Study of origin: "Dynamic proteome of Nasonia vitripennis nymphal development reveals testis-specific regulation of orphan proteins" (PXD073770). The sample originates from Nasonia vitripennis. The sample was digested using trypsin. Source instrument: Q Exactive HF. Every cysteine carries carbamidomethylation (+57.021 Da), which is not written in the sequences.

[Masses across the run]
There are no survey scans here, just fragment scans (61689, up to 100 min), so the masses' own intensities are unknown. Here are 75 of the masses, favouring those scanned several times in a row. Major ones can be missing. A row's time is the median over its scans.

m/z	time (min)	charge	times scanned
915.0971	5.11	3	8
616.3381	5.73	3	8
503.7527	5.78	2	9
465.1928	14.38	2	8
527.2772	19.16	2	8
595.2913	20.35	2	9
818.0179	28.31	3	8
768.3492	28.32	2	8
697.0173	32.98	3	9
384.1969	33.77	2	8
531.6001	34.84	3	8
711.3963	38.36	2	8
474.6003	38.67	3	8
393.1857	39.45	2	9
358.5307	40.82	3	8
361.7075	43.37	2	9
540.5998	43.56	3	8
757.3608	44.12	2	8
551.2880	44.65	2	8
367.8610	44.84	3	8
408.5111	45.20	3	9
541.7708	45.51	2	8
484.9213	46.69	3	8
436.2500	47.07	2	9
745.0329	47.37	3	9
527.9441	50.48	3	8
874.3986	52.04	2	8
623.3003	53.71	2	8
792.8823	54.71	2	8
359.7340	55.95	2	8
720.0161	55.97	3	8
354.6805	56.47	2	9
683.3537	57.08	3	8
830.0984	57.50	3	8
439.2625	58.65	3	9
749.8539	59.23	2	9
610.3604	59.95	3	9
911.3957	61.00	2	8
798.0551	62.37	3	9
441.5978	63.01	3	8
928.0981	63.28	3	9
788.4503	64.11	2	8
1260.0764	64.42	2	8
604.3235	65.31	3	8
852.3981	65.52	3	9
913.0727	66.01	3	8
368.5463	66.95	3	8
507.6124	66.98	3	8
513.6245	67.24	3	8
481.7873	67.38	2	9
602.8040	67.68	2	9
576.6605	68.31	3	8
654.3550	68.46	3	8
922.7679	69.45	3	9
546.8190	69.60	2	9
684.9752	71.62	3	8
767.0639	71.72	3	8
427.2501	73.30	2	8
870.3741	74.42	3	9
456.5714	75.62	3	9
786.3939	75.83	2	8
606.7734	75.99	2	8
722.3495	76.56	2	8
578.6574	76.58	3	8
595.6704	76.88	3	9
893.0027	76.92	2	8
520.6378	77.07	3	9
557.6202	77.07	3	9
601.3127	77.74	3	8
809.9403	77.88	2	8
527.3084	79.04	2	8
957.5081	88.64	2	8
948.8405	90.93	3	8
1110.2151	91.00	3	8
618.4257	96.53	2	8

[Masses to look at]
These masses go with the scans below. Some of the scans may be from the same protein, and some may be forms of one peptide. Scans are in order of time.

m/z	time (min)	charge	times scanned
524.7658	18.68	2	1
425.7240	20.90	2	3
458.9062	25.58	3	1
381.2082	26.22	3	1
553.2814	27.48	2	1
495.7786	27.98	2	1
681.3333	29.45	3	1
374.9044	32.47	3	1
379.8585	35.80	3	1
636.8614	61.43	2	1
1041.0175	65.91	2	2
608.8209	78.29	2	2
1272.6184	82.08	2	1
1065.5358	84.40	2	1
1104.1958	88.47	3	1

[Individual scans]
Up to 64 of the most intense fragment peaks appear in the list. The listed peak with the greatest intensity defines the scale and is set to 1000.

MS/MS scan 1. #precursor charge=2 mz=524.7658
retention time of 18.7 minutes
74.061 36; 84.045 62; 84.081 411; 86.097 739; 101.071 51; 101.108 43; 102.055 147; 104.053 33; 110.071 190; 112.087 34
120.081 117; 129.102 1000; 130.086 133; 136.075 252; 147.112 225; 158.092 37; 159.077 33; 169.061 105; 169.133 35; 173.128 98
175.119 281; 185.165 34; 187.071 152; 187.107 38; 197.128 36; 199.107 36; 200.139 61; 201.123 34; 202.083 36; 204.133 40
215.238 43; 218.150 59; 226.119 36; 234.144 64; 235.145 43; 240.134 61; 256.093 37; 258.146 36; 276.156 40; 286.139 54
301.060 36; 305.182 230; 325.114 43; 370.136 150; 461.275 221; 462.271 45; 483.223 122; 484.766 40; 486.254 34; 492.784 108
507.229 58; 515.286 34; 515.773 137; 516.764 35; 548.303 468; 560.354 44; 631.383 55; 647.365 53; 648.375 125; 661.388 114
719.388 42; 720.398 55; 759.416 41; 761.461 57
Potential peptides:
#1 EGSNLSGVSAK	99%
Protein: Suppressor of fused homolog (100116584, A0A7M7G2W3)
Peaks accounted for:
74.061 36 [unassigned]; 84.045 62 [E-H2O immonium]; 84.081 411 [K-NH3 immonium]; 86.097 739 [L/I immonium]; 101.071 51 [unassigned]; 101.108 43 [K immonium]; 102.055 147 [a1]; 104.053 33 [unassigned]; 110.071 190 [unassigned]; 112.087 34 [unassigned]
120.081 117 [unassigned]; 129.102 1000 [y1-H2O]; 130.086 133 [y1-NH3]; 136.075 252 [unassigned]; 147.112 225 [y1]; 158.092 37 [unassigned]; 159.077 33 [a2]; 169.061 105 [b2-H2O]; 169.133 35 [unassigned]; 173.128 98 [unassigned]
175.119 281 [unassigned]; 185.165 34 [unassigned]; 187.071 152 [b2]; 187.107 38 [internal VS]; 197.128 36 [unassigned]; 199.107 36 [unassigned]; 200.139 61 [y2-H2O]; 201.123 34 [y2-NH3]; 202.083 36 [internal SN]; 204.133 40 [unassigned]
215.238 43 [unassigned]; 218.150 59 [y2]; 226.119 36 [unassigned]; 234.144 64 [unassigned]; 235.145 43 [unassigned]; 240.134 61 [internal LSG-H2O]; 256.093 37 [b3-H2O]; 258.146 36 [internal LSG]; 276.156 40 [unassigned]; 286.139 54 [unassigned]
301.060 36 [unassigned]; 305.182 230 [y3]; 325.114 43 [unassigned]; 370.136 150 [b4-H2O]; 461.275 221 [y5]; 462.271 45 [unassigned]; 483.223 122 [b5-H2O]; 484.766 40 [unassigned]; 486.254 34 [unassigned]; 492.784 108 [unassigned]
507.229 58 [unassigned]; 515.286 34 [unassigned]; 515.773 137 [unassigned]; 516.764 35 [unassigned]; 548.303 468 [y6]; 560.354 44 [unassigned]; 631.383 55 [unassigned]; 647.365 53 [unassigned]; 648.375 125 [unassigned]; 661.388 114 [y7]
719.388 42 [unassigned]; 720.398 55 [unassigned]; 759.416 41 [unassigned]; 761.461 57 [unassigned]

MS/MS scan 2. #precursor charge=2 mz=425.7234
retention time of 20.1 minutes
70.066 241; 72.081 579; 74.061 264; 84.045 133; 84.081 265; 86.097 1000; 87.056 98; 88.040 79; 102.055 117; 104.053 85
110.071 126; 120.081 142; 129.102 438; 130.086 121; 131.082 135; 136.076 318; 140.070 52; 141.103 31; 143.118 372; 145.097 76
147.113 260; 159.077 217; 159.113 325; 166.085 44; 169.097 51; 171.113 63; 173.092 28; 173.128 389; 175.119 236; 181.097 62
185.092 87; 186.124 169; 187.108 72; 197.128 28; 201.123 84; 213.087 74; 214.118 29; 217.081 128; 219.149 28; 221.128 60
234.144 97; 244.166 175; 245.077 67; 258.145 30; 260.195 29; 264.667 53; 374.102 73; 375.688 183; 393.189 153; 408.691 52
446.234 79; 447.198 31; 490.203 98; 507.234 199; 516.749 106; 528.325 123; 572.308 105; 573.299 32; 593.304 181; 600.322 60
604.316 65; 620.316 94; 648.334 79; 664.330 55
Potential peptides:
#1 TGVFNNAK	60%
#2 anything else	40%
Protein: Uncharacterized protein (A0A7M7Q1U8), if the peptide is right
Peaks accounted for:
70.066 241 [unassigned]; 72.081 579 [V immonium]; 74.061 264 [a1]; 84.045 133 [unassigned]; 84.081 265 [K-NH3 immonium]; 86.097 1000 [unassigned]; 87.056 98 [N immonium]; 88.040 79 [unassigned]; 102.055 117 [unassigned]; 104.053 85 [unassigned]
110.071 126 [unassigned]; 120.081 142 [F immonium]; 129.102 438 [y1-H2O]; 130.086 121 [y1-NH3]; 131.082 135 [a2]; 136.076 318 [unassigned]; 140.070 52 [unassigned]; 141.103 31 [unassigned]; 143.118 372 [unassigned]; 145.097 76 [unassigned]
147.113 260 [y1]; 159.077 217 [b2]; 159.113 325 [unassigned]; 166.085 44 [unassigned]; 169.097 51 [unassigned]; 171.113 63 [unassigned]; 173.092 28 [unassigned]; 173.128 389 [unassigned]; 175.119 236 [unassigned]; 181.097 62 [unassigned]
185.092 87 [unassigned]; 186.124 169 [unassigned]; 187.108 72 [unassigned]; 197.128 28 [unassigned]; 201.123 84 [y2-NH3]; 213.087 74 [unassigned]; 214.118 29 [unassigned]; 217.081 128 [unassigned]; 219.149 28 [unassigned]; 221.128 60 [unassigned]
234.144 97 [unassigned]; 244.166 175 [unassigned]; 245.077 67 [unassigned]; 258.145 30 [b3]; 260.195 29 [unassigned]; 264.667 53 [unassigned]; 374.102 73 [unassigned]; 375.688 183 [unassigned]; 393.189 153 [unassigned]; 408.691 52 [unassigned]
446.234 79 [y4]; 447.198 31 [internal FNNA]; 490.203 98 [unassigned]; 507.234 199 [unassigned]; 516.749 106 [unassigned]; 528.325 123 [unassigned]; 572.308 105 [unassigned]; 573.299 32 [unassigned]; 593.304 181 [y5]; 600.322 60 [unassigned]
604.316 65 [unassigned]; 620.316 94 [unassigned]; 648.334 79 [unassigned]; 664.330 55 [unassigned]

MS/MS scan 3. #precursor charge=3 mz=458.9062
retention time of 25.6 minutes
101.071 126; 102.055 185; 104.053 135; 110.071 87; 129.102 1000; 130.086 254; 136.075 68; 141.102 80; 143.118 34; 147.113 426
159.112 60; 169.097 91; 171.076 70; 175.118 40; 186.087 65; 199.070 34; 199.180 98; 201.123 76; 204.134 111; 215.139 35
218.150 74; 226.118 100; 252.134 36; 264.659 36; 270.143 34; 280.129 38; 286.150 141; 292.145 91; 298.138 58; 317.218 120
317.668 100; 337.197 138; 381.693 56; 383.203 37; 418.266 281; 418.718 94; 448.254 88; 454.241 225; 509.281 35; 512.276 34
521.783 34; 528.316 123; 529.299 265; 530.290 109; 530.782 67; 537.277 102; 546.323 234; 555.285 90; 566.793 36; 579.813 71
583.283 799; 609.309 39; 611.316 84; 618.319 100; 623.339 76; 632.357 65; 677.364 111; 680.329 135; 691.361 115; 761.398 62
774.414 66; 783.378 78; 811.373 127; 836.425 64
Potential peptides:
#1 ESVREPMQTGIK	99%
Protein: ATP synthase subunit alpha (100118763, A0A7M6UW39)
Peaks accounted for:
101.071 126 [Q immonium]; 102.055 185 [a1]; 104.053 135 [M immonium]; 110.071 87 [unassigned]; 129.102 1000 [y1-H2O]; 130.086 254 [y1-NH3]; 136.075 68 [unassigned]; 141.102 80 [unassigned]; 143.118 34 [unassigned]; 147.113 426 [y1]
159.112 60 [y3^2+]; 169.097 91 [unassigned]; 171.076 70 [unassigned]; 175.118 40 [unassigned]; 186.087 65 [unassigned]; 199.070 34 [b2-H2O]; 199.180 98 [unassigned]; 201.123 76 [y4-NH3^2+]; 204.134 111 [unassigned]; 215.139 35 [unassigned]
218.150 74 [unassigned]; 226.118 100 [unassigned]; 252.134 36 [unassigned]; 264.659 36 [y5-H2O^2+]; 270.143 34 [unassigned]; 280.129 38 [unassigned]; 286.150 141 [internal RE]; 292.145 91 [b5-H2O^2+]; 298.138 58 [b3-H2O]; 317.218 120 [y3]
317.668 100 [unassigned]; 337.197 138 [unassigned]; 381.693 56 [unassigned]; 383.203 37 [internal REP]; 418.266 281 [y4]; 418.718 94 [unassigned]; 448.254 88 [unassigned]; 454.241 225 [b4-H2O]; 509.281 35 [unassigned]; 512.276 34 [unassigned]
521.783 34 [unassigned]; 528.316 123 [y5-H2O]; 529.299 265 [y5-NH3]; 530.290 109 [unassigned]; 530.782 67 [unassigned]; 537.277 102 [unassigned]; 546.323 234 [y5]; 555.285 90 [unassigned]; 566.793 36 [unassigned]; 579.813 71 [y10^2+]
583.283 799 [b5-H2O]; 609.309 39 [unassigned]; 611.316 84 [unassigned]; 618.319 100 [unassigned]; 623.339 76 [y11^2+]; 632.357 65 [unassigned]; 677.364 111 [y6]; 680.329 135 [b6-H2O]; 691.361 115 [unassigned]; 761.398 62 [unassigned]
774.414 66 [y7]; 783.378 78 [unassigned]; 811.373 127 [b7-H2O]; 836.425 64 [unassigned]
Probable co-eluting peptide: GVKDHPQYPFGK (3+), giving y2 204.134, y4 448.254, b5 537.277, y5 611.316, y7 836.425

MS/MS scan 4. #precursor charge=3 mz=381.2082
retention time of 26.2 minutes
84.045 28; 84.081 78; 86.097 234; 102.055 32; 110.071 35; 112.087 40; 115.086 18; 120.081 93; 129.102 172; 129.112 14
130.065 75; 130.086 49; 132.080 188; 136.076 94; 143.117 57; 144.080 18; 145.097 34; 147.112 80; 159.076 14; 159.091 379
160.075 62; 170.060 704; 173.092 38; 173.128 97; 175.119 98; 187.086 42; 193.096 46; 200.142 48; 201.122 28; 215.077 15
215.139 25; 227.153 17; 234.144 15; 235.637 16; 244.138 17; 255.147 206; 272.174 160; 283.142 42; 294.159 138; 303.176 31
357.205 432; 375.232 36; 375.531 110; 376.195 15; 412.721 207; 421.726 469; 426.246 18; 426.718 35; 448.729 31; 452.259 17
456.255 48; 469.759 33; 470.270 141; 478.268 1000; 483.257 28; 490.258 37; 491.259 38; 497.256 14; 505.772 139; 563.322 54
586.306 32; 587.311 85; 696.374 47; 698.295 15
Potential peptides:
#1 WLESRPTPR	99%
Protein: Aminopeptidase (A0A7M7TCR3)
Peaks accounted for:
84.045 28 [E-H2O immonium]; 84.081 78 [unassigned]; 86.097 234 [L/I immonium]; 102.055 32 [E immonium]; 110.071 35 [unassigned]; 112.087 40 [R-NH3 immonium]; 115.086 18 [unassigned]; 120.081 93 [unassigned]; 129.102 172 [unassigned]; 129.112 14 [R immonium]
130.065 75 [unassigned]; 130.086 49 [unassigned]; 132.080 188 [unassigned]; 136.076 94 [unassigned]; 143.117 57 [unassigned]; 144.080 18 [unassigned]; 145.097 34 [unassigned]; 147.112 80 [unassigned]; 159.076 14 [unassigned]; 159.091 379 [W immonium]
160.075 62 [unassigned]; 170.060 704 [unassigned]; 173.092 38 [unassigned]; 173.128 97 [unassigned]; 175.119 98 [y1]; 187.086 42 [unassigned]; 193.096 46 [unassigned]; 200.142 48 [unassigned]; 201.122 28 [unassigned]; 215.077 15 [unassigned]
215.139 25 [unassigned]; 227.153 17 [unassigned]; 234.144 15 [unassigned]; 235.637 16 [y4^2+]; 244.138 17 [internal SR]; 255.147 206 [y2-NH3]; 272.174 160 [y2]; 283.142 42 [unassigned]; 294.159 138 [unassigned]; 303.176 31 [unassigned]
357.205 432 [y6^2+]; 375.232 36 [unassigned]; 375.531 110 [prec-NH3^3+]; 376.195 15 [b6-H2O^2+]; 412.721 207 [y7-H2O^2+]; 421.726 469 [y7^2+]; 426.246 18 [unassigned]; 426.718 35 [b7-H2O^2+]; 448.729 31 [unassigned]; 452.259 17 [y4-H2O]
456.255 48 [unassigned]; 469.759 33 [y8-NH3^2+]; 470.270 141 [y4]; 478.268 1000 [y8^2+]; 483.257 28 [unassigned]; 490.258 37 [unassigned]; 491.259 38 [unassigned]; 497.256 14 [unassigned]; 505.772 139 [unassigned]; 563.322 54 [unassigned]
586.306 32 [unassigned]; 587.311 85 [unassigned]; 696.374 47 [y6-NH3]; 698.295 15 [unassigned]

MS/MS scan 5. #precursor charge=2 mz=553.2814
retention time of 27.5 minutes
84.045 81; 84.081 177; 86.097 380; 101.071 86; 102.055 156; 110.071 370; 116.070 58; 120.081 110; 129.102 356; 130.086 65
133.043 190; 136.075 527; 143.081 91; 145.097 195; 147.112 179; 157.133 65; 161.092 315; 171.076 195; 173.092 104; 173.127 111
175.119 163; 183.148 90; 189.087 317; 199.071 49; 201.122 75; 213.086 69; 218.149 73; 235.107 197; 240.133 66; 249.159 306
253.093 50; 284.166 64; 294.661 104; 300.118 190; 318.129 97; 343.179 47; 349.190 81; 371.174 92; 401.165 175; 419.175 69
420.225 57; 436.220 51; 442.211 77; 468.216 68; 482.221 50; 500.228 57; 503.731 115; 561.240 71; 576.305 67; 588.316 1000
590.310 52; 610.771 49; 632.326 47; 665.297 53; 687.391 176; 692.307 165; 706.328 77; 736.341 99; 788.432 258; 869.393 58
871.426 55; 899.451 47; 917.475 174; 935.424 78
Potential peptides:
#1 TSETVPAAMAK	99%
Protein: Glutamate--cysteine ligase (100121797, A0A7M7G6R7)
Peaks accounted for:
84.045 81 [E-H2O immonium]; 84.081 177 [K-NH3 immonium]; 86.097 380 [unassigned]; 101.071 86 [unassigned]; 102.055 156 [E immonium]; 110.071 370 [unassigned]; 116.070 58 [unassigned]; 120.081 110 [unassigned]; 129.102 356 [y1-H2O]; 130.086 65 [y1-NH3]
133.043 190 [unassigned]; 136.075 527 [unassigned]; 143.081 91 [internal AA]; 145.097 195 [unassigned]; 147.112 179 [y1]; 157.133 65 [unassigned]; 161.092 315 [a2]; 171.076 195 [b2-H2O]; 173.092 104 [unassigned]; 173.127 111 [unassigned]
175.119 163 [unassigned]; 183.148 90 [unassigned]; 189.087 317 [b2]; 199.071 49 [unassigned]; 201.122 75 [y2-NH3]; 213.086 69 [unassigned]; 218.149 73 [y2]; 235.107 197 [unassigned]; 240.133 66 [internal PAA]; 249.159 306 [unassigned]
253.093 50 [unassigned]; 284.166 64 [unassigned]; 294.661 104 [y6^2+]; 300.118 190 [b3-H2O]; 318.129 97 [b3]; 343.179 47 [unassigned]; 349.190 81 [y3]; 371.174 92 [internal PAAM]; 401.165 175 [b4-H2O]; 419.175 69 [b4]
420.225 57 [y4]; 436.220 51 [unassigned]; 442.211 77 [internal PAAMA]; 468.216 68 [unassigned]; 482.221 50 [unassigned]; 500.228 57 [unassigned]; 503.731 115 [unassigned]; 561.240 71 [unassigned]; 576.305 67 [unassigned]; 588.316 1000 [y6]
590.310 52 [unassigned]; 610.771 49 [unassigned]; 632.326 47 [unassigned]; 665.297 53 [unassigned]; 687.391 176 [y7]; 692.307 165 [unassigned]; 706.328 77 [unassigned]; 736.341 99 [unassigned]; 788.432 258 [y8]; 869.393 58 [unassigned]
871.426 55 [unassigned]; 899.451 47 [unassigned]; 917.475 174 [y9]; 935.424 78 [unassigned]

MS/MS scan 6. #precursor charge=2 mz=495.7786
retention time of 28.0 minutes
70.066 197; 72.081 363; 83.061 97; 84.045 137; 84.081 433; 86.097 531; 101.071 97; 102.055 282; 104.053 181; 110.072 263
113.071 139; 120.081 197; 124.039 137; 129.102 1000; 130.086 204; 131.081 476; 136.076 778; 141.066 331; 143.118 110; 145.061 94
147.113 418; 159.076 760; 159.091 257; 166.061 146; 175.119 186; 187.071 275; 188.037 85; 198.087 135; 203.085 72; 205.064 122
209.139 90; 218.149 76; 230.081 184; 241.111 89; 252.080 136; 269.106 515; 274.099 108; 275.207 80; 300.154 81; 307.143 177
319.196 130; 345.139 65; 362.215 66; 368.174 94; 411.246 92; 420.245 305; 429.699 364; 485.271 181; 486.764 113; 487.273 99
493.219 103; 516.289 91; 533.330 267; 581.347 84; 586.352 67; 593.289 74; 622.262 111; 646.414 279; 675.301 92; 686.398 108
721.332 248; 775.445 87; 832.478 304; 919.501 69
Potential peptides:
#1 ASGELLTTAK	99%
Protein: Glutamate--cysteine ligase (100121797, A0A7M7G6R7)
Peaks accounted for:
70.066 197 [unassigned]; 72.081 363 [unassigned]; 83.061 97 [unassigned]; 84.045 137 [E-H2O immonium]; 84.081 433 [K-NH3 immonium]; 86.097 531 [L/I immonium]; 101.071 97 [unassigned]; 102.055 282 [E immonium]; 104.053 181 [unassigned]; 110.072 263 [unassigned]
113.071 139 [unassigned]; 120.081 197 [unassigned]; 124.039 137 [unassigned]; 129.102 1000 [y1-H2O]; 130.086 204 [y1-NH3]; 131.081 476 [a2]; 136.076 778 [unassigned]; 141.066 331 [b2-H2O]; 143.118 110 [unassigned]; 145.061 94 [unassigned]
147.113 418 [y1]; 159.076 760 [b2]; 159.091 257 [unassigned]; 166.061 146 [unassigned]; 175.119 186 [unassigned]; 187.071 275 [unassigned]; 188.037 85 [unassigned]; 198.087 135 [b3-H2O]; 203.085 72 [unassigned]; 205.064 122 [unassigned]
209.139 90 [unassigned]; 218.149 76 [y2]; 230.081 184 [unassigned]; 241.111 89 [unassigned]; 252.080 136 [unassigned]; 269.106 515 [unassigned]; 274.099 108 [unassigned]; 275.207 80 [unassigned]; 300.154 81 [internal GEL]; 307.143 177 [unassigned]
319.196 130 [y3]; 345.139 65 [b4]; 362.215 66 [unassigned]; 368.174 94 [unassigned]; 411.246 92 [unassigned]; 420.245 305 [y4]; 429.699 364 [unassigned]; 485.271 181 [unassigned]; 486.764 113 [prec-H2O^2+]; 487.273 99 [unassigned]
493.219 103 [unassigned]; 516.289 91 [unassigned]; 533.330 267 [y5]; 581.347 84 [unassigned]; 586.352 67 [unassigned]; 593.289 74 [unassigned]; 622.262 111 [unassigned]; 646.414 279 [y6]; 675.301 92 [unassigned]; 686.398 108 [unassigned]
721.332 248 [unassigned]; 775.445 87 [y7]; 832.478 304 [y8]; 919.501 69 [y9]

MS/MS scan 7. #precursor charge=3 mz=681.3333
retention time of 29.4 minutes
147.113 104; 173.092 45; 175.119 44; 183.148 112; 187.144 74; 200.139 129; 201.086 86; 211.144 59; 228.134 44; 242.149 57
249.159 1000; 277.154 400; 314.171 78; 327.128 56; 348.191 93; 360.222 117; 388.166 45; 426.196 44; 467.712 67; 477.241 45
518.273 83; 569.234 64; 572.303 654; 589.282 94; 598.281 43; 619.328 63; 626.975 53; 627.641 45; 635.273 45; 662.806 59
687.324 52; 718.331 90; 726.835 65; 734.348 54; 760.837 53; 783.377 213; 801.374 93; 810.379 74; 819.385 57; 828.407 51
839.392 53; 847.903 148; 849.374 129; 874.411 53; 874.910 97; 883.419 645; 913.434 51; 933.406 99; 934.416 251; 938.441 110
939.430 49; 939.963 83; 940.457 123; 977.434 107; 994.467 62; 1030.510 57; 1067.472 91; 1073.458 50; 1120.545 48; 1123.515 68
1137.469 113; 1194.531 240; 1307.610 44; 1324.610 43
Potential peptides:
#1 YLAELQEKEHNDPDNVK	99%
Protein: Glutamate--cysteine ligase (100121797, A0A7M7G6R7)
Peaks accounted for:
147.113 104 [y1]; 173.092 45 [internal AE-CO]; 175.119 44 [unassigned]; 183.148 112 [unassigned]; 187.144 74 [unassigned]; 200.139 129 [unassigned]; 201.086 86 [internal AE]; 211.144 59 [unassigned]; 228.134 44 [unassigned]; 242.149 57 [internal LQ]
249.159 1000 [a2]; 277.154 400 [b2]; 314.171 78 [internal LAE]; 327.128 56 [internal NDP]; 348.191 93 [b3]; 360.222 117 [y3]; 388.166 45 [unassigned]; 426.196 44 [internal PDNV]; 467.712 67 [unassigned]; 477.241 45 [b4]
518.273 83 [unassigned]; 569.234 64 [unassigned]; 572.303 654 [y5]; 589.282 94 [y10-H2O^2+]; 598.281 43 [y10^2+]; 619.328 63 [unassigned]; 626.975 53 [y16^3+]; 627.641 45 [unassigned]; 635.273 45 [unassigned]; 662.806 59 [y11^2+]
687.324 52 [y6]; 718.331 90 [y12-NH3^2+]; 726.835 65 [y12^2+]; 734.348 54 [unassigned]; 760.837 53 [unassigned]; 783.377 213 [y13^2+]; 801.374 93 [y7]; 810.379 74 [unassigned]; 819.385 57 [unassigned]; 828.407 51 [unassigned]
839.392 53 [y14-NH3^2+]; 847.903 148 [y14^2+]; 849.374 129 [unassigned]; 874.411 53 [y15-H2O^2+]; 874.910 97 [y15-NH3^2+]; 883.419 645 [y15^2+]; 913.434 51 [unassigned]; 933.406 99 [unassigned]; 934.416 251 [unassigned]; 938.441 110 [y8]
939.430 49 [b16-H2O^2+]; 939.963 83 [y16^2+]; 940.457 123 [y16^2+ iso1]; 977.434 107 [unassigned]; 994.467 62 [unassigned]; 1030.510 57 [unassigned]; 1067.472 91 [y9]; 1073.458 50 [unassigned]; 1120.545 48 [unassigned]; 1123.515 68 [unassigned]
1137.469 113 [unassigned]; 1194.531 240 [unassigned]; 1307.610 44 [unassigned]; 1324.610 43 [y11]

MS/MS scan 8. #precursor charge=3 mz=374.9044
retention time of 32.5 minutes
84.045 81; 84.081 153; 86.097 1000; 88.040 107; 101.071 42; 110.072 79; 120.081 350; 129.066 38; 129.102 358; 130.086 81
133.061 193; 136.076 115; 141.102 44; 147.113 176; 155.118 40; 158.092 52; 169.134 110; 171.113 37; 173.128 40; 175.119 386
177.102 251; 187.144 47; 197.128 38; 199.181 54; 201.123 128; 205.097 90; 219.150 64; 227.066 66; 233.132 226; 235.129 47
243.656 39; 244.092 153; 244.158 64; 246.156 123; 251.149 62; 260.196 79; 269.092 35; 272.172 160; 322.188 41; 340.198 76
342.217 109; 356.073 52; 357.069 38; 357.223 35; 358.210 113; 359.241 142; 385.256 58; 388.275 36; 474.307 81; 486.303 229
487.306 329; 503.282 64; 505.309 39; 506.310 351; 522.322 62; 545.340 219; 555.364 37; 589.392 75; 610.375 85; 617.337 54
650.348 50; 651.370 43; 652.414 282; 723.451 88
Potential peptides:
#1 IGTKAPGIIPR	99%
Protein: ATP synthase subunit alpha (100118763, A0A7M6UW39)
Peaks accounted for:
84.045 81 [unassigned]; 84.081 153 [K-NH3 immonium]; 86.097 1000 [L/I immonium]; 88.040 107 [unassigned]; 101.071 42 [unassigned]; 110.072 79 [unassigned]; 120.081 350 [unassigned]; 129.066 38 [unassigned]; 129.102 358 [unassigned]; 130.086 81 [unassigned]
133.061 193 [unassigned]; 136.076 115 [unassigned]; 141.102 44 [unassigned]; 147.113 176 [unassigned]; 155.118 40 [unassigned]; 158.092 52 [y1-NH3]; 169.134 110 [unassigned]; 171.113 37 [b2]; 173.128 40 [unassigned]; 175.119 386 [y1]
177.102 251 [unassigned]; 187.144 47 [unassigned]; 197.128 38 [unassigned]; 199.181 54 [unassigned]; 201.123 128 [unassigned]; 205.097 90 [unassigned]; 219.150 64 [unassigned]; 227.066 66 [unassigned]; 233.132 226 [unassigned]; 235.129 47 [unassigned]
243.656 39 [unassigned]; 244.092 153 [unassigned]; 244.158 64 [unassigned]; 246.156 123 [unassigned]; 251.149 62 [unassigned]; 260.196 79 [unassigned]; 269.092 35 [unassigned]; 272.172 160 [y2]; 322.188 41 [unassigned]; 340.198 76 [unassigned]
342.217 109 [unassigned]; 356.073 52 [unassigned]; 357.069 38 [unassigned]; 357.223 35 [unassigned]; 358.210 113 [internal GTKA]; 359.241 142 [unassigned]; 385.256 58 [y3]; 388.275 36 [unassigned]; 474.307 81 [unassigned]; 486.303 229 [unassigned]
487.306 329 [unassigned]; 503.282 64 [unassigned]; 505.309 39 [y10^2+]; 506.310 351 [unassigned]; 522.322 62 [unassigned]; 545.340 219 [unassigned]; 555.364 37 [y5]; 589.392 75 [unassigned]; 610.375 85 [unassigned]; 617.337 54 [unassigned]
650.348 50 [unassigned]; 651.370 43 [unassigned]; 652.414 282 [y6]; 723.451 88 [y7]

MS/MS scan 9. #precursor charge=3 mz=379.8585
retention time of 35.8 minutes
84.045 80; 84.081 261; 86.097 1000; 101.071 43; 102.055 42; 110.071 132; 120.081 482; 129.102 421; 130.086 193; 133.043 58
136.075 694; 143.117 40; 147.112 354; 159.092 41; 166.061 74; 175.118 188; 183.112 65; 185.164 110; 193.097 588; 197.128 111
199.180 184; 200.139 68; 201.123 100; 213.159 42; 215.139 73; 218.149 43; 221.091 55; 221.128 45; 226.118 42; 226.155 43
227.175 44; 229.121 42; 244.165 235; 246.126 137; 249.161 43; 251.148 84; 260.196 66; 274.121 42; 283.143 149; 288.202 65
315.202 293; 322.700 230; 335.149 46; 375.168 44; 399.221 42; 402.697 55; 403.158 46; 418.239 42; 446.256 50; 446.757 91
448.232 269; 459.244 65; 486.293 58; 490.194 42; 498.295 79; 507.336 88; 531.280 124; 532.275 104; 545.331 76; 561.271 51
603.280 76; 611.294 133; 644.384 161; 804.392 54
Potential peptides:
#1 GYLDKMDPAK	99%
Protein: ATP synthase subunit alpha (100118763, A0A7M6UW39)
Peaks accounted for:
84.045 80 [unassigned]; 84.081 261 [K-NH3 immonium]; 86.097 1000 [L/I immonium]; 101.071 43 [unassigned]; 102.055 42 [unassigned]; 110.071 132 [unassigned]; 120.081 482 [unassigned]; 129.102 421 [y1-H2O]; 130.086 193 [y1-NH3]; 133.043 58 [unassigned]
136.075 694 [Y immonium]; 143.117 40 [unassigned]; 147.112 354 [y1]; 159.092 41 [unassigned]; 166.061 74 [unassigned]; 175.118 188 [unassigned]; 183.112 65 [unassigned]; 185.164 110 [unassigned]; 193.097 588 [a2]; 197.128 111 [unassigned]
199.180 184 [unassigned]; 200.139 68 [y2-H2O]; 201.123 100 [y2-NH3]; 213.159 42 [unassigned]; 215.139 73 [unassigned]; 218.149 43 [y2]; 221.091 55 [b2]; 221.128 45 [unassigned]; 226.118 42 [unassigned]; 226.155 43 [unassigned]
227.175 44 [unassigned]; 229.121 42 [unassigned]; 244.165 235 [unassigned]; 246.126 137 [unassigned]; 249.161 43 [unassigned]; 251.148 84 [unassigned]; 260.196 66 [unassigned]; 274.121 42 [unassigned]; 283.143 149 [unassigned]; 288.202 65 [unassigned]
315.202 293 [y3]; 322.700 230 [unassigned]; 335.149 46 [unassigned]; 375.168 44 [internal DKM]; 399.221 42 [unassigned]; 402.697 55 [y7^2+]; 403.158 46 [unassigned]; 418.239 42 [unassigned]; 446.256 50 [unassigned]; 446.757 91 [unassigned]
448.232 269 [unassigned]; 459.244 65 [y8^2+]; 486.293 58 [unassigned]; 490.194 42 [internal DKMD]; 498.295 79 [unassigned]; 507.336 88 [unassigned]; 531.280 124 [unassigned]; 532.275 104 [unassigned]; 545.331 76 [unassigned]; 561.271 51 [y5]
603.280 76 [unassigned]; 611.294 133 [unassigned]; 644.384 161 [unassigned]; 804.392 54 [y7]

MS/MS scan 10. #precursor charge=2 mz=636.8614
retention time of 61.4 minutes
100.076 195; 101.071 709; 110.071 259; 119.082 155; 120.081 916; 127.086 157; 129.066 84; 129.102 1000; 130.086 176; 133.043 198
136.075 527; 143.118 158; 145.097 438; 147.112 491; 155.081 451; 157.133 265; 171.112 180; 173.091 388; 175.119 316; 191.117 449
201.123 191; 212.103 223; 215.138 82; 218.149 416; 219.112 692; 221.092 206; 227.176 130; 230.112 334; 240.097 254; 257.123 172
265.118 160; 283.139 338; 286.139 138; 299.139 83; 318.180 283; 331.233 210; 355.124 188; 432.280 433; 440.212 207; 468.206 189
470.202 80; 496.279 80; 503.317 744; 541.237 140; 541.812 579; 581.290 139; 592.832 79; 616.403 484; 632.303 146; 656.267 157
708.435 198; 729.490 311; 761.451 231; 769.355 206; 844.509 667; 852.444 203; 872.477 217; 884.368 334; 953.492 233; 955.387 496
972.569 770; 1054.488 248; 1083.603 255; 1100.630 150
Potential peptides:
#1 ATQQDLLATIAK	99%
Protein: ATP synthase subunit alpha (100118763, A0A7M6UW39)
Peaks accounted for:
100.076 195 [unassigned]; 101.071 709 [Q immonium]; 110.071 259 [unassigned]; 119.082 155 [unassigned]; 120.081 916 [unassigned]; 127.086 157 [unassigned]; 129.066 84 [unassigned]; 129.102 1000 [y1-H2O]; 130.086 176 [y1-NH3]; 133.043 198 [unassigned]
136.075 527 [unassigned]; 143.118 158 [unassigned]; 145.097 438 [a2]; 147.112 491 [y1]; 155.081 451 [b2-H2O]; 157.133 265 [unassigned]; 171.112 180 [unassigned]; 173.091 388 [b2]; 175.119 316 [unassigned]; 191.117 449 [unassigned]
201.123 191 [y2-NH3]; 212.103 223 [unassigned]; 215.138 82 [unassigned]; 218.149 416 [y2]; 219.112 692 [unassigned]; 221.092 206 [unassigned]; 227.176 130 [unassigned]; 230.112 334 [unassigned]; 240.097 254 [unassigned]; 257.123 172 [unassigned]
265.118 160 [unassigned]; 283.139 338 [b3-H2O]; 286.139 138 [unassigned]; 299.139 83 [unassigned]; 318.180 283 [unassigned]; 331.233 210 [y3]; 355.124 188 [unassigned]; 432.280 433 [y4]; 440.212 207 [unassigned]; 468.206 189 [unassigned]
470.202 80 [unassigned]; 496.279 80 [unassigned]; 503.317 744 [y5]; 541.237 140 [unassigned]; 541.812 579 [y10-H2O^2+]; 581.290 139 [unassigned]; 592.832 79 [y11-NH3^2+]; 616.403 484 [y6]; 632.303 146 [unassigned]; 656.267 157 [unassigned]
708.435 198 [unassigned]; 729.490 311 [y7]; 761.451 231 [unassigned]; 769.355 206 [unassigned]; 844.509 667 [y8]; 852.444 203 [unassigned]; 872.477 217 [unassigned]; 884.368 334 [unassigned]; 953.492 233 [unassigned]; 955.387 496 [unassigned]
972.569 770 [y9]; 1054.488 248 [unassigned]; 1083.603 255 [y10-NH3]; 1100.630 150 [y10]

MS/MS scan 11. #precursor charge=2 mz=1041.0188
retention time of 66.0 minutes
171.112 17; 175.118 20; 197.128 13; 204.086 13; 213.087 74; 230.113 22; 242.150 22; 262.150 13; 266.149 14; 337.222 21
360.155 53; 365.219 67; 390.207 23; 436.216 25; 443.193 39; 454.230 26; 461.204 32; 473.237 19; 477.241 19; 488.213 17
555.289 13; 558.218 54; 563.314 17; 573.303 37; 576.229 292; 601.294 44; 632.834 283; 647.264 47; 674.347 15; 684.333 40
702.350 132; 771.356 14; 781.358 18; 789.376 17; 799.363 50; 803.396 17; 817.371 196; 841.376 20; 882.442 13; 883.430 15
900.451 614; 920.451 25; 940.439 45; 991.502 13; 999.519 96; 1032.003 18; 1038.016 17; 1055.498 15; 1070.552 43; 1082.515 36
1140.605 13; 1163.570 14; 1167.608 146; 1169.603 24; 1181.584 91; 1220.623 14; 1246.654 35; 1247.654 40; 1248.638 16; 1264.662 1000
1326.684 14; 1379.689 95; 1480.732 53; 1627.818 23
Potential peptides:
#1 LGAPDFTDPPAVPTPQSGASR	99%
Protein: Glutamate--cysteine ligase (100121797, A0A7M7G6R7)
Peaks accounted for:
171.112 17 [b2]; 175.118 20 [y1]; 197.128 13 [internal VP]; 204.086 13 [unassigned]; 213.087 74 [internal PD]; 230.113 22 [unassigned]; 242.150 22 [b3]; 262.150 13 [y2]; 266.149 14 [internal PPA]; 337.222 21 [unassigned]
360.155 53 [internal PDF]; 365.219 67 [internal PPAV]; 390.207 23 [y4]; 436.216 25 [b5-H2O]; 443.193 39 [unassigned]; 454.230 26 [b5]; 461.204 32 [internal PDFT]; 473.237 19 [unassigned]; 477.241 19 [y5]; 488.213 17 [unassigned]
555.289 13 [unassigned]; 558.218 54 [unassigned]; 563.314 17 [internal PPAVPT]; 573.303 37 [a6]; 576.229 292 [internal PDFTD]; 601.294 44 [b6]; 632.834 283 [y13^2+]; 647.264 47 [unassigned]; 674.347 15 [a7]; 684.333 40 [b7-H2O]
702.350 132 [b7]; 771.356 14 [unassigned]; 781.358 18 [unassigned]; 789.376 17 [a8]; 799.363 50 [b8-H2O]; 803.396 17 [y8]; 817.371 196 [b8]; 841.376 20 [unassigned]; 882.442 13 [y9-H2O]; 883.430 15 [y9-NH3]
900.451 614 [y9]; 920.451 25 [y18^2+]; 940.439 45 [unassigned]; 991.502 13 [unassigned]; 999.519 96 [y10]; 1032.003 18 [prec-H2O^2+]; 1038.016 17 [unassigned]; 1055.498 15 [unassigned]; 1070.552 43 [y11]; 1082.515 36 [b11]
1140.605 13 [unassigned]; 1163.570 14 [b12-H2O]; 1167.608 146 [y12]; 1169.603 24 [unassigned]; 1181.584 91 [b12]; 1220.623 14 [unassigned]; 1246.654 35 [y13-H2O]; 1247.654 40 [y13-NH3]; 1248.638 16 [unassigned]; 1264.662 1000 [y13]
1326.684 14 [unassigned]; 1379.689 95 [b14]; 1480.732 53 [y15]; 1627.818 23 [y16]

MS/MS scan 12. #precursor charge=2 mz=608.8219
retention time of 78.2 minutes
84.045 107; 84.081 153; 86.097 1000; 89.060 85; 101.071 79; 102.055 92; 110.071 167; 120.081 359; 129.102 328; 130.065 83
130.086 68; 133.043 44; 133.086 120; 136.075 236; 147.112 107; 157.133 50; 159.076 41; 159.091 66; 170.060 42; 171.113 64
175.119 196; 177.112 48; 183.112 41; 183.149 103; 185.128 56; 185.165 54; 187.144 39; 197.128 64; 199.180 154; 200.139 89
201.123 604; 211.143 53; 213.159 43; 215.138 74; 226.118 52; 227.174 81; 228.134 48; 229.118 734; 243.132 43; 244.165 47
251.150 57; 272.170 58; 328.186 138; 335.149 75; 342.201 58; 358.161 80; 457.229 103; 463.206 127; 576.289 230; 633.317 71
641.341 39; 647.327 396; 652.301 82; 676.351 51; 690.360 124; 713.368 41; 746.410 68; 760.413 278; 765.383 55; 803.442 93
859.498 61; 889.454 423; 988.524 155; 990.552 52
Potential peptides:
#1 DLVELALQCR	99%
Protein: Uncharacterized protein (A0A7M7Q1U8)
Peaks accounted for:
84.045 107 [E-H2O immonium]; 84.081 153 [unassigned]; 86.097 1000 [L/I immonium]; 89.060 85 [unassigned]; 101.071 79 [Q immonium]; 102.055 92 [E immonium]; 110.071 167 [unassigned]; 120.081 359 [unassigned]; 129.102 328 [unassigned]; 130.065 83 [unassigned]
130.086 68 [unassigned]; 133.043 44 [C(cam) immonium]; 133.086 120 [unassigned]; 136.075 236 [unassigned]; 147.112 107 [unassigned]; 157.133 50 [internal LA-CO]; 159.076 41 [unassigned]; 159.091 66 [unassigned]; 170.060 42 [unassigned]; 171.113 64 [unassigned]
175.119 196 [y1]; 177.112 48 [unassigned]; 183.112 41 [unassigned]; 183.149 103 [unassigned]; 185.128 56 [internal LA]; 185.165 54 [internal LV-CO]; 187.144 39 [unassigned]; 197.128 64 [unassigned]; 199.180 154 [unassigned]; 200.139 89 [unassigned]
201.123 604 [a2]; 211.143 53 [unassigned]; 213.159 43 [internal LV]; 215.138 74 [internal EL-CO]; 226.118 52 [unassigned]; 227.174 81 [unassigned]; 228.134 48 [unassigned]; 229.118 734 [b2]; 243.132 43 [internal EL]; 244.165 47 [unassigned]
251.150 57 [unassigned]; 272.170 58 [unassigned]; 328.186 138 [b3]; 335.149 75 [y2]; 342.201 58 [internal LVE]; 358.161 80 [unassigned]; 457.229 103 [b4]; 463.206 127 [y3]; 576.289 230 [y4]; 633.317 71 [unassigned]
641.341 39 [unassigned]; 647.327 396 [y5]; 652.301 82 [unassigned]; 676.351 51 [unassigned]; 690.360 124 [unassigned]; 713.368 41 [unassigned]; 746.410 68 [unassigned]; 760.413 278 [y6]; 765.383 55 [unassigned]; 803.442 93 [unassigned]
859.498 61 [unassigned]; 889.454 423 [y7]; 988.524 155 [y8]; 990.552 52 [unassigned]

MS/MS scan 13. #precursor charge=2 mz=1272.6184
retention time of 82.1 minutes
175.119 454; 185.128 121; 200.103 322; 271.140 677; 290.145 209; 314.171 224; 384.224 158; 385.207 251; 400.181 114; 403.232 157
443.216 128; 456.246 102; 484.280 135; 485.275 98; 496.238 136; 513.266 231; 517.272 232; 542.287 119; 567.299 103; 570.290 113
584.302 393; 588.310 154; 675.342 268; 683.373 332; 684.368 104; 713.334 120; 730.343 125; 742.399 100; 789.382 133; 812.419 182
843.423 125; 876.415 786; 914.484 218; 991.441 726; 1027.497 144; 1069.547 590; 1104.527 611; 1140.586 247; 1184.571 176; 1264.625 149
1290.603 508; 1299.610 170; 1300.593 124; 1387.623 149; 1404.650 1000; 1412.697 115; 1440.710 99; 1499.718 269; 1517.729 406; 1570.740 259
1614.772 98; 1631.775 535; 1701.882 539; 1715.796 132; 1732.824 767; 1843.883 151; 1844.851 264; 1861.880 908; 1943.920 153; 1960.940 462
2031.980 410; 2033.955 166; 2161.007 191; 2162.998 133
Potential peptides:
#1 AQALEAVETNINWLDSNSANIDR	99%
Protein: Aminopeptidase (A0A7M7TCR3)
Peaks accounted for:
175.119 454 [y1]; 185.128 121 [internal AL]; 200.103 322 [b2]; 271.140 677 [b3]; 290.145 209 [y2]; 314.171 224 [internal ALE]; 384.224 158 [b4]; 385.207 251 [internal ALEA]; 400.181 114 [unassigned]; 403.232 157 [y3]
443.216 128 [unassigned]; 456.246 102 [unassigned]; 484.280 135 [unassigned]; 485.275 98 [a5]; 496.238 136 [b5-NH3]; 513.266 231 [b5]; 517.272 232 [y4]; 542.287 119 [unassigned]; 567.299 103 [unassigned]; 570.290 113 [unassigned]
584.302 393 [b6]; 588.310 154 [y5]; 675.342 268 [y6]; 683.373 332 [b7]; 684.368 104 [unassigned]; 713.334 120 [unassigned]; 730.343 125 [unassigned]; 742.399 100 [unassigned]; 789.382 133 [y7]; 812.419 182 [b8]
843.423 125 [unassigned]; 876.415 786 [y8]; 914.484 218 [unassigned]; 991.441 726 [y9]; 1027.497 144 [b10]; 1069.547 590 [unassigned]; 1104.527 611 [y10]; 1140.586 247 [b11]; 1184.571 176 [unassigned]; 1264.625 149 [unassigned]
1290.603 508 [y11]; 1299.610 170 [unassigned]; 1300.593 124 [unassigned]; 1387.623 149 [y12-NH3]; 1404.650 1000 [y12]; 1412.697 115 [unassigned]; 1440.710 99 [b13]; 1499.718 269 [y13-H2O]; 1517.729 406 [y13]; 1570.740 259 [unassigned]
1614.772 98 [unassigned]; 1631.775 535 [y14]; 1701.882 539 [unassigned]; 1715.796 132 [y15-NH3]; 1732.824 767 [y15]; 1843.883 151 [unassigned]; 1844.851 264 [y16-NH3]; 1861.880 908 [y16]; 1943.920 153 [y17-NH3]; 1960.940 462 [y17]
2031.980 410 [y18]; 2033.955 166 [unassigned]; 2161.007 191 [y19]; 2162.998 133 [unassigned]

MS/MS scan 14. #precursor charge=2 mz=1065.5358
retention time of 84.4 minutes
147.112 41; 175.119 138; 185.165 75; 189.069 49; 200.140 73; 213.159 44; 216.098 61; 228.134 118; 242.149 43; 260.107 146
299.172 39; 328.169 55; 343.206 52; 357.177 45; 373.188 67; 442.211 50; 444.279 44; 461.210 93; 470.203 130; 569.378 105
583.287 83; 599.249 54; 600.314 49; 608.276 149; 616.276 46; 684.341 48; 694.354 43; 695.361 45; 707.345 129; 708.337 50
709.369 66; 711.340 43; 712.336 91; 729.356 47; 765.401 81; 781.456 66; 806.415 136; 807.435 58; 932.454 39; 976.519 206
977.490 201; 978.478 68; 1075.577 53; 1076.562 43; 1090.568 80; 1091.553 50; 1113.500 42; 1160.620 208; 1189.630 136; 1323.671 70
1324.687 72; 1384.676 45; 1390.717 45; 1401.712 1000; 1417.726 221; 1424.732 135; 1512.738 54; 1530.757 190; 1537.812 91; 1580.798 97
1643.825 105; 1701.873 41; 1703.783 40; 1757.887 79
Potential peptides:
#1 GMALNLEPDNVGIVVFGNDR	99%
Protein: ATP synthase subunit alpha (100118763, A0A7M6UW39)
Peaks accounted for:
147.112 41 [unassigned]; 175.119 138 [y1]; 185.165 75 [internal IV-CO]; 189.069 49 [b2]; 200.140 73 [internal LN-CO]; 213.159 44 [internal IV]; 216.098 61 [unassigned]; 228.134 118 [internal LN]; 242.149 43 [unassigned]; 260.107 146 [b3]
299.172 39 [internal ALN]; 328.169 55 [unassigned]; 343.206 52 [unassigned]; 357.177 45 [internal NLE]; 373.188 67 [b4]; 442.211 50 [unassigned]; 444.279 44 [unassigned]; 461.210 93 [y4]; 470.203 130 [b5-NH3]; 569.378 105 [unassigned]
583.287 83 [b6-NH3]; 599.249 54 [unassigned]; 600.314 49 [b6]; 608.276 149 [y5]; 616.276 46 [unassigned]; 684.341 48 [unassigned]; 694.354 43 [unassigned]; 695.361 45 [unassigned]; 707.345 129 [y6]; 708.337 50 [unassigned]
709.369 66 [unassigned]; 711.340 43 [b7-H2O]; 712.336 91 [b7-NH3]; 729.356 47 [b7]; 765.401 81 [unassigned]; 781.456 66 [unassigned]; 806.415 136 [y7]; 807.435 58 [unassigned]; 932.454 39 [unassigned]; 976.519 206 [y9]
977.490 201 [unassigned]; 978.478 68 [unassigned]; 1075.577 53 [y10]; 1076.562 43 [unassigned]; 1090.568 80 [unassigned]; 1091.553 50 [unassigned]; 1113.500 42 [unassigned]; 1160.620 208 [unassigned]; 1189.630 136 [y11]; 1323.671 70 [unassigned]
1324.687 72 [unassigned]; 1384.676 45 [y13-NH3]; 1390.717 45 [unassigned]; 1401.712 1000 [y13]; 1417.726 221 [unassigned]; 1424.732 135 [unassigned]; 1512.738 54 [y14-H2O]; 1530.757 190 [y14]; 1537.812 91 [unassigned]; 1580.798 97 [unassigned]
1643.825 105 [y15]; 1701.873 41 [unassigned]; 1703.783 40 [unassigned]; 1757.887 79 [y16]

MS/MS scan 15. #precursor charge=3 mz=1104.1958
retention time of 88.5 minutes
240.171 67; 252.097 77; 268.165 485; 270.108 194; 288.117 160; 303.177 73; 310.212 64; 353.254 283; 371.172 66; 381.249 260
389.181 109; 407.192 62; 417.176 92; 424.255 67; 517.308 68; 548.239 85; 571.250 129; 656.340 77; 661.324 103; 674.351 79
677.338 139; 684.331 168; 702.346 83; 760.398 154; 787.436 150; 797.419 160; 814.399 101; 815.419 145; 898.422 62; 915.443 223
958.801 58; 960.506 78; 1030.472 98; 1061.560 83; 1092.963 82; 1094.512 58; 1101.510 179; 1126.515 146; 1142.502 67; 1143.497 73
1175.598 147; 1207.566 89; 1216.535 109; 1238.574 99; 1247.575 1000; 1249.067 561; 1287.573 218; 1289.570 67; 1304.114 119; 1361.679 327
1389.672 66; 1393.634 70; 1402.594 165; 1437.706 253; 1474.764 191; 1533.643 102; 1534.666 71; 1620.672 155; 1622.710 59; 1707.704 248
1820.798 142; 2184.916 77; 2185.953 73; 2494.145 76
Potential peptides:
#1 EGTFPGLIPLVNSYLSSMDADADTHCTIQR isolated at M+2	99%
Protein: Glutamate--cysteine ligase (100121797, A0A7M7G6R7)
Peaks accounted for:
240.171 67 [unassigned]; 252.097 77 [unassigned]; 268.165 485 [internal PGL]; 270.108 194 [b3-H2O]; 288.117 160 [b3]; 303.177 73 [y2]; 310.212 64 [internal PLV]; 353.254 283 [unassigned]; 371.172 66 [unassigned]; 381.249 260 [internal PGLI]
389.181 109 [unassigned]; 407.192 62 [unassigned]; 417.176 92 [b4-H2O]; 424.255 67 [internal PLVN]; 517.308 68 [y4]; 548.239 85 [unassigned]; 571.250 129 [b6-H2O]; 656.340 77 [unassigned]; 661.324 103 [unassigned]; 674.351 79 [a7]
677.338 139 [y5]; 684.331 168 [b7-H2O]; 702.346 83 [b7]; 760.398 154 [unassigned]; 787.436 150 [a8]; 797.419 160 [b8-H2O]; 814.399 101 [y6]; 815.419 145 [b8]; 898.422 62 [y7-NH3]; 915.443 223 [y7]
958.801 58 [unassigned]; 960.506 78 [unassigned]; 1030.472 98 [y8]; 1061.560 83 [unassigned]; 1092.963 82 [y19^2+]; 1094.512 58 [unassigned]; 1101.510 179 [y9]; 1126.515 146 [unassigned]; 1142.502 67 [y20^2+]; 1143.497 73 [unassigned]
1175.598 147 [unassigned]; 1207.566 89 [unassigned]; 1216.535 109 [y10]; 1238.574 99 [y22-H2O^2+]; 1247.575 1000 [y22^2+]; 1249.067 561 [unassigned]; 1287.573 218 [y11]; 1289.570 67 [unassigned]; 1304.114 119 [y23^2+]; 1361.679 327 [unassigned]
1389.672 66 [unassigned]; 1393.634 70 [unassigned]; 1402.594 165 [y12]; 1437.706 253 [y26^2+]; 1474.764 191 [unassigned]; 1533.643 102 [y13]; 1534.666 71 [unassigned]; 1620.672 155 [y14]; 1622.710 59 [unassigned]; 1707.704 248 [y15]
1820.798 142 [y16]; 2184.916 77 [y19]; 2185.953 73 [unassigned]; 2494.145 76 [y22]

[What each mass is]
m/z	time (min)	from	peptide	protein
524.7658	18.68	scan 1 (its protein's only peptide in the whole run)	EGSNLSGVSAK	Suppressor of fused homolog (A0A7M7G2W3) (rests on one peptide)
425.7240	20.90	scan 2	TGVFNNAK (uncertain)	Uncharacterized protein (A0A7M7Q1U8), if the peptide is right
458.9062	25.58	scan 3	ESVREPMQTGIK	ATP synthase subunit alpha (A0A7M6UW39)
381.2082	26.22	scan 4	WLESRPTPR	Aminopeptidase (A0A7M7TCR3)
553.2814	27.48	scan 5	TSETVPAAMAK	Glutamate--cysteine ligase (A0A7M7G6R7)
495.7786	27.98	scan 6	ASGELLTTAK	Glutamate--cysteine ligase (A0A7M7G6R7)
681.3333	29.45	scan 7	YLAELQEKEHNDPDNVK	Glutamate--cysteine ligase (A0A7M7G6R7)
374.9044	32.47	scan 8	IGTKAPGIIPR	ATP synthase subunit alpha (A0A7M6UW39)
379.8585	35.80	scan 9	GYLDKMDPAK	ATP synthase subunit alpha (A0A7M6UW39)
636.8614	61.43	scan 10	ATQQDLLATIAK	ATP synthase subunit alpha (A0A7M6UW39)
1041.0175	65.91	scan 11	LGAPDFTDPPAVPTPQSGASR	Glutamate--cysteine ligase (A0A7M7G6R7)
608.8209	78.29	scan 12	DLVELALQCR	Uncharacterized protein (A0A7M7Q1U8)
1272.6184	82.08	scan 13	AQALEAVETNINWLDSNSANIDR	Aminopeptidase (A0A7M7TCR3)
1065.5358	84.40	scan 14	GMALNLEPDNVGIVVFGNDR	ATP synthase subunit alpha (A0A7M6UW39)
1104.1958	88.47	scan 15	EGTFPGLIPLVNSYLSSMDADADTHCTIQR isolated at M+2	Glutamate--cysteine ligase (A0A7M7G6R7)

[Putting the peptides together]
- Scans 3, 8, 9, 10 and 14: 5 peptides of ATP synthase subunit alpha (100118763, A0A7M6UW39). These scans cover residues 97-116, 165-187, 487-496 and 510-521 of its 546 residues.
- Scans 4 and 13: 2 peptides of Aminopeptidase (A0A7M7TCR3). These scans cover residues 930-961 of its 964 residues.
- Scans 5, 6, 7, 11 and 15: 5 peptides of Glutamate--cysteine ligase (100121797, A0A7M7G6R7). These scans cover residues 74-90, 150-170, 519-548, 557-566 and 618-628 of its 636 residues.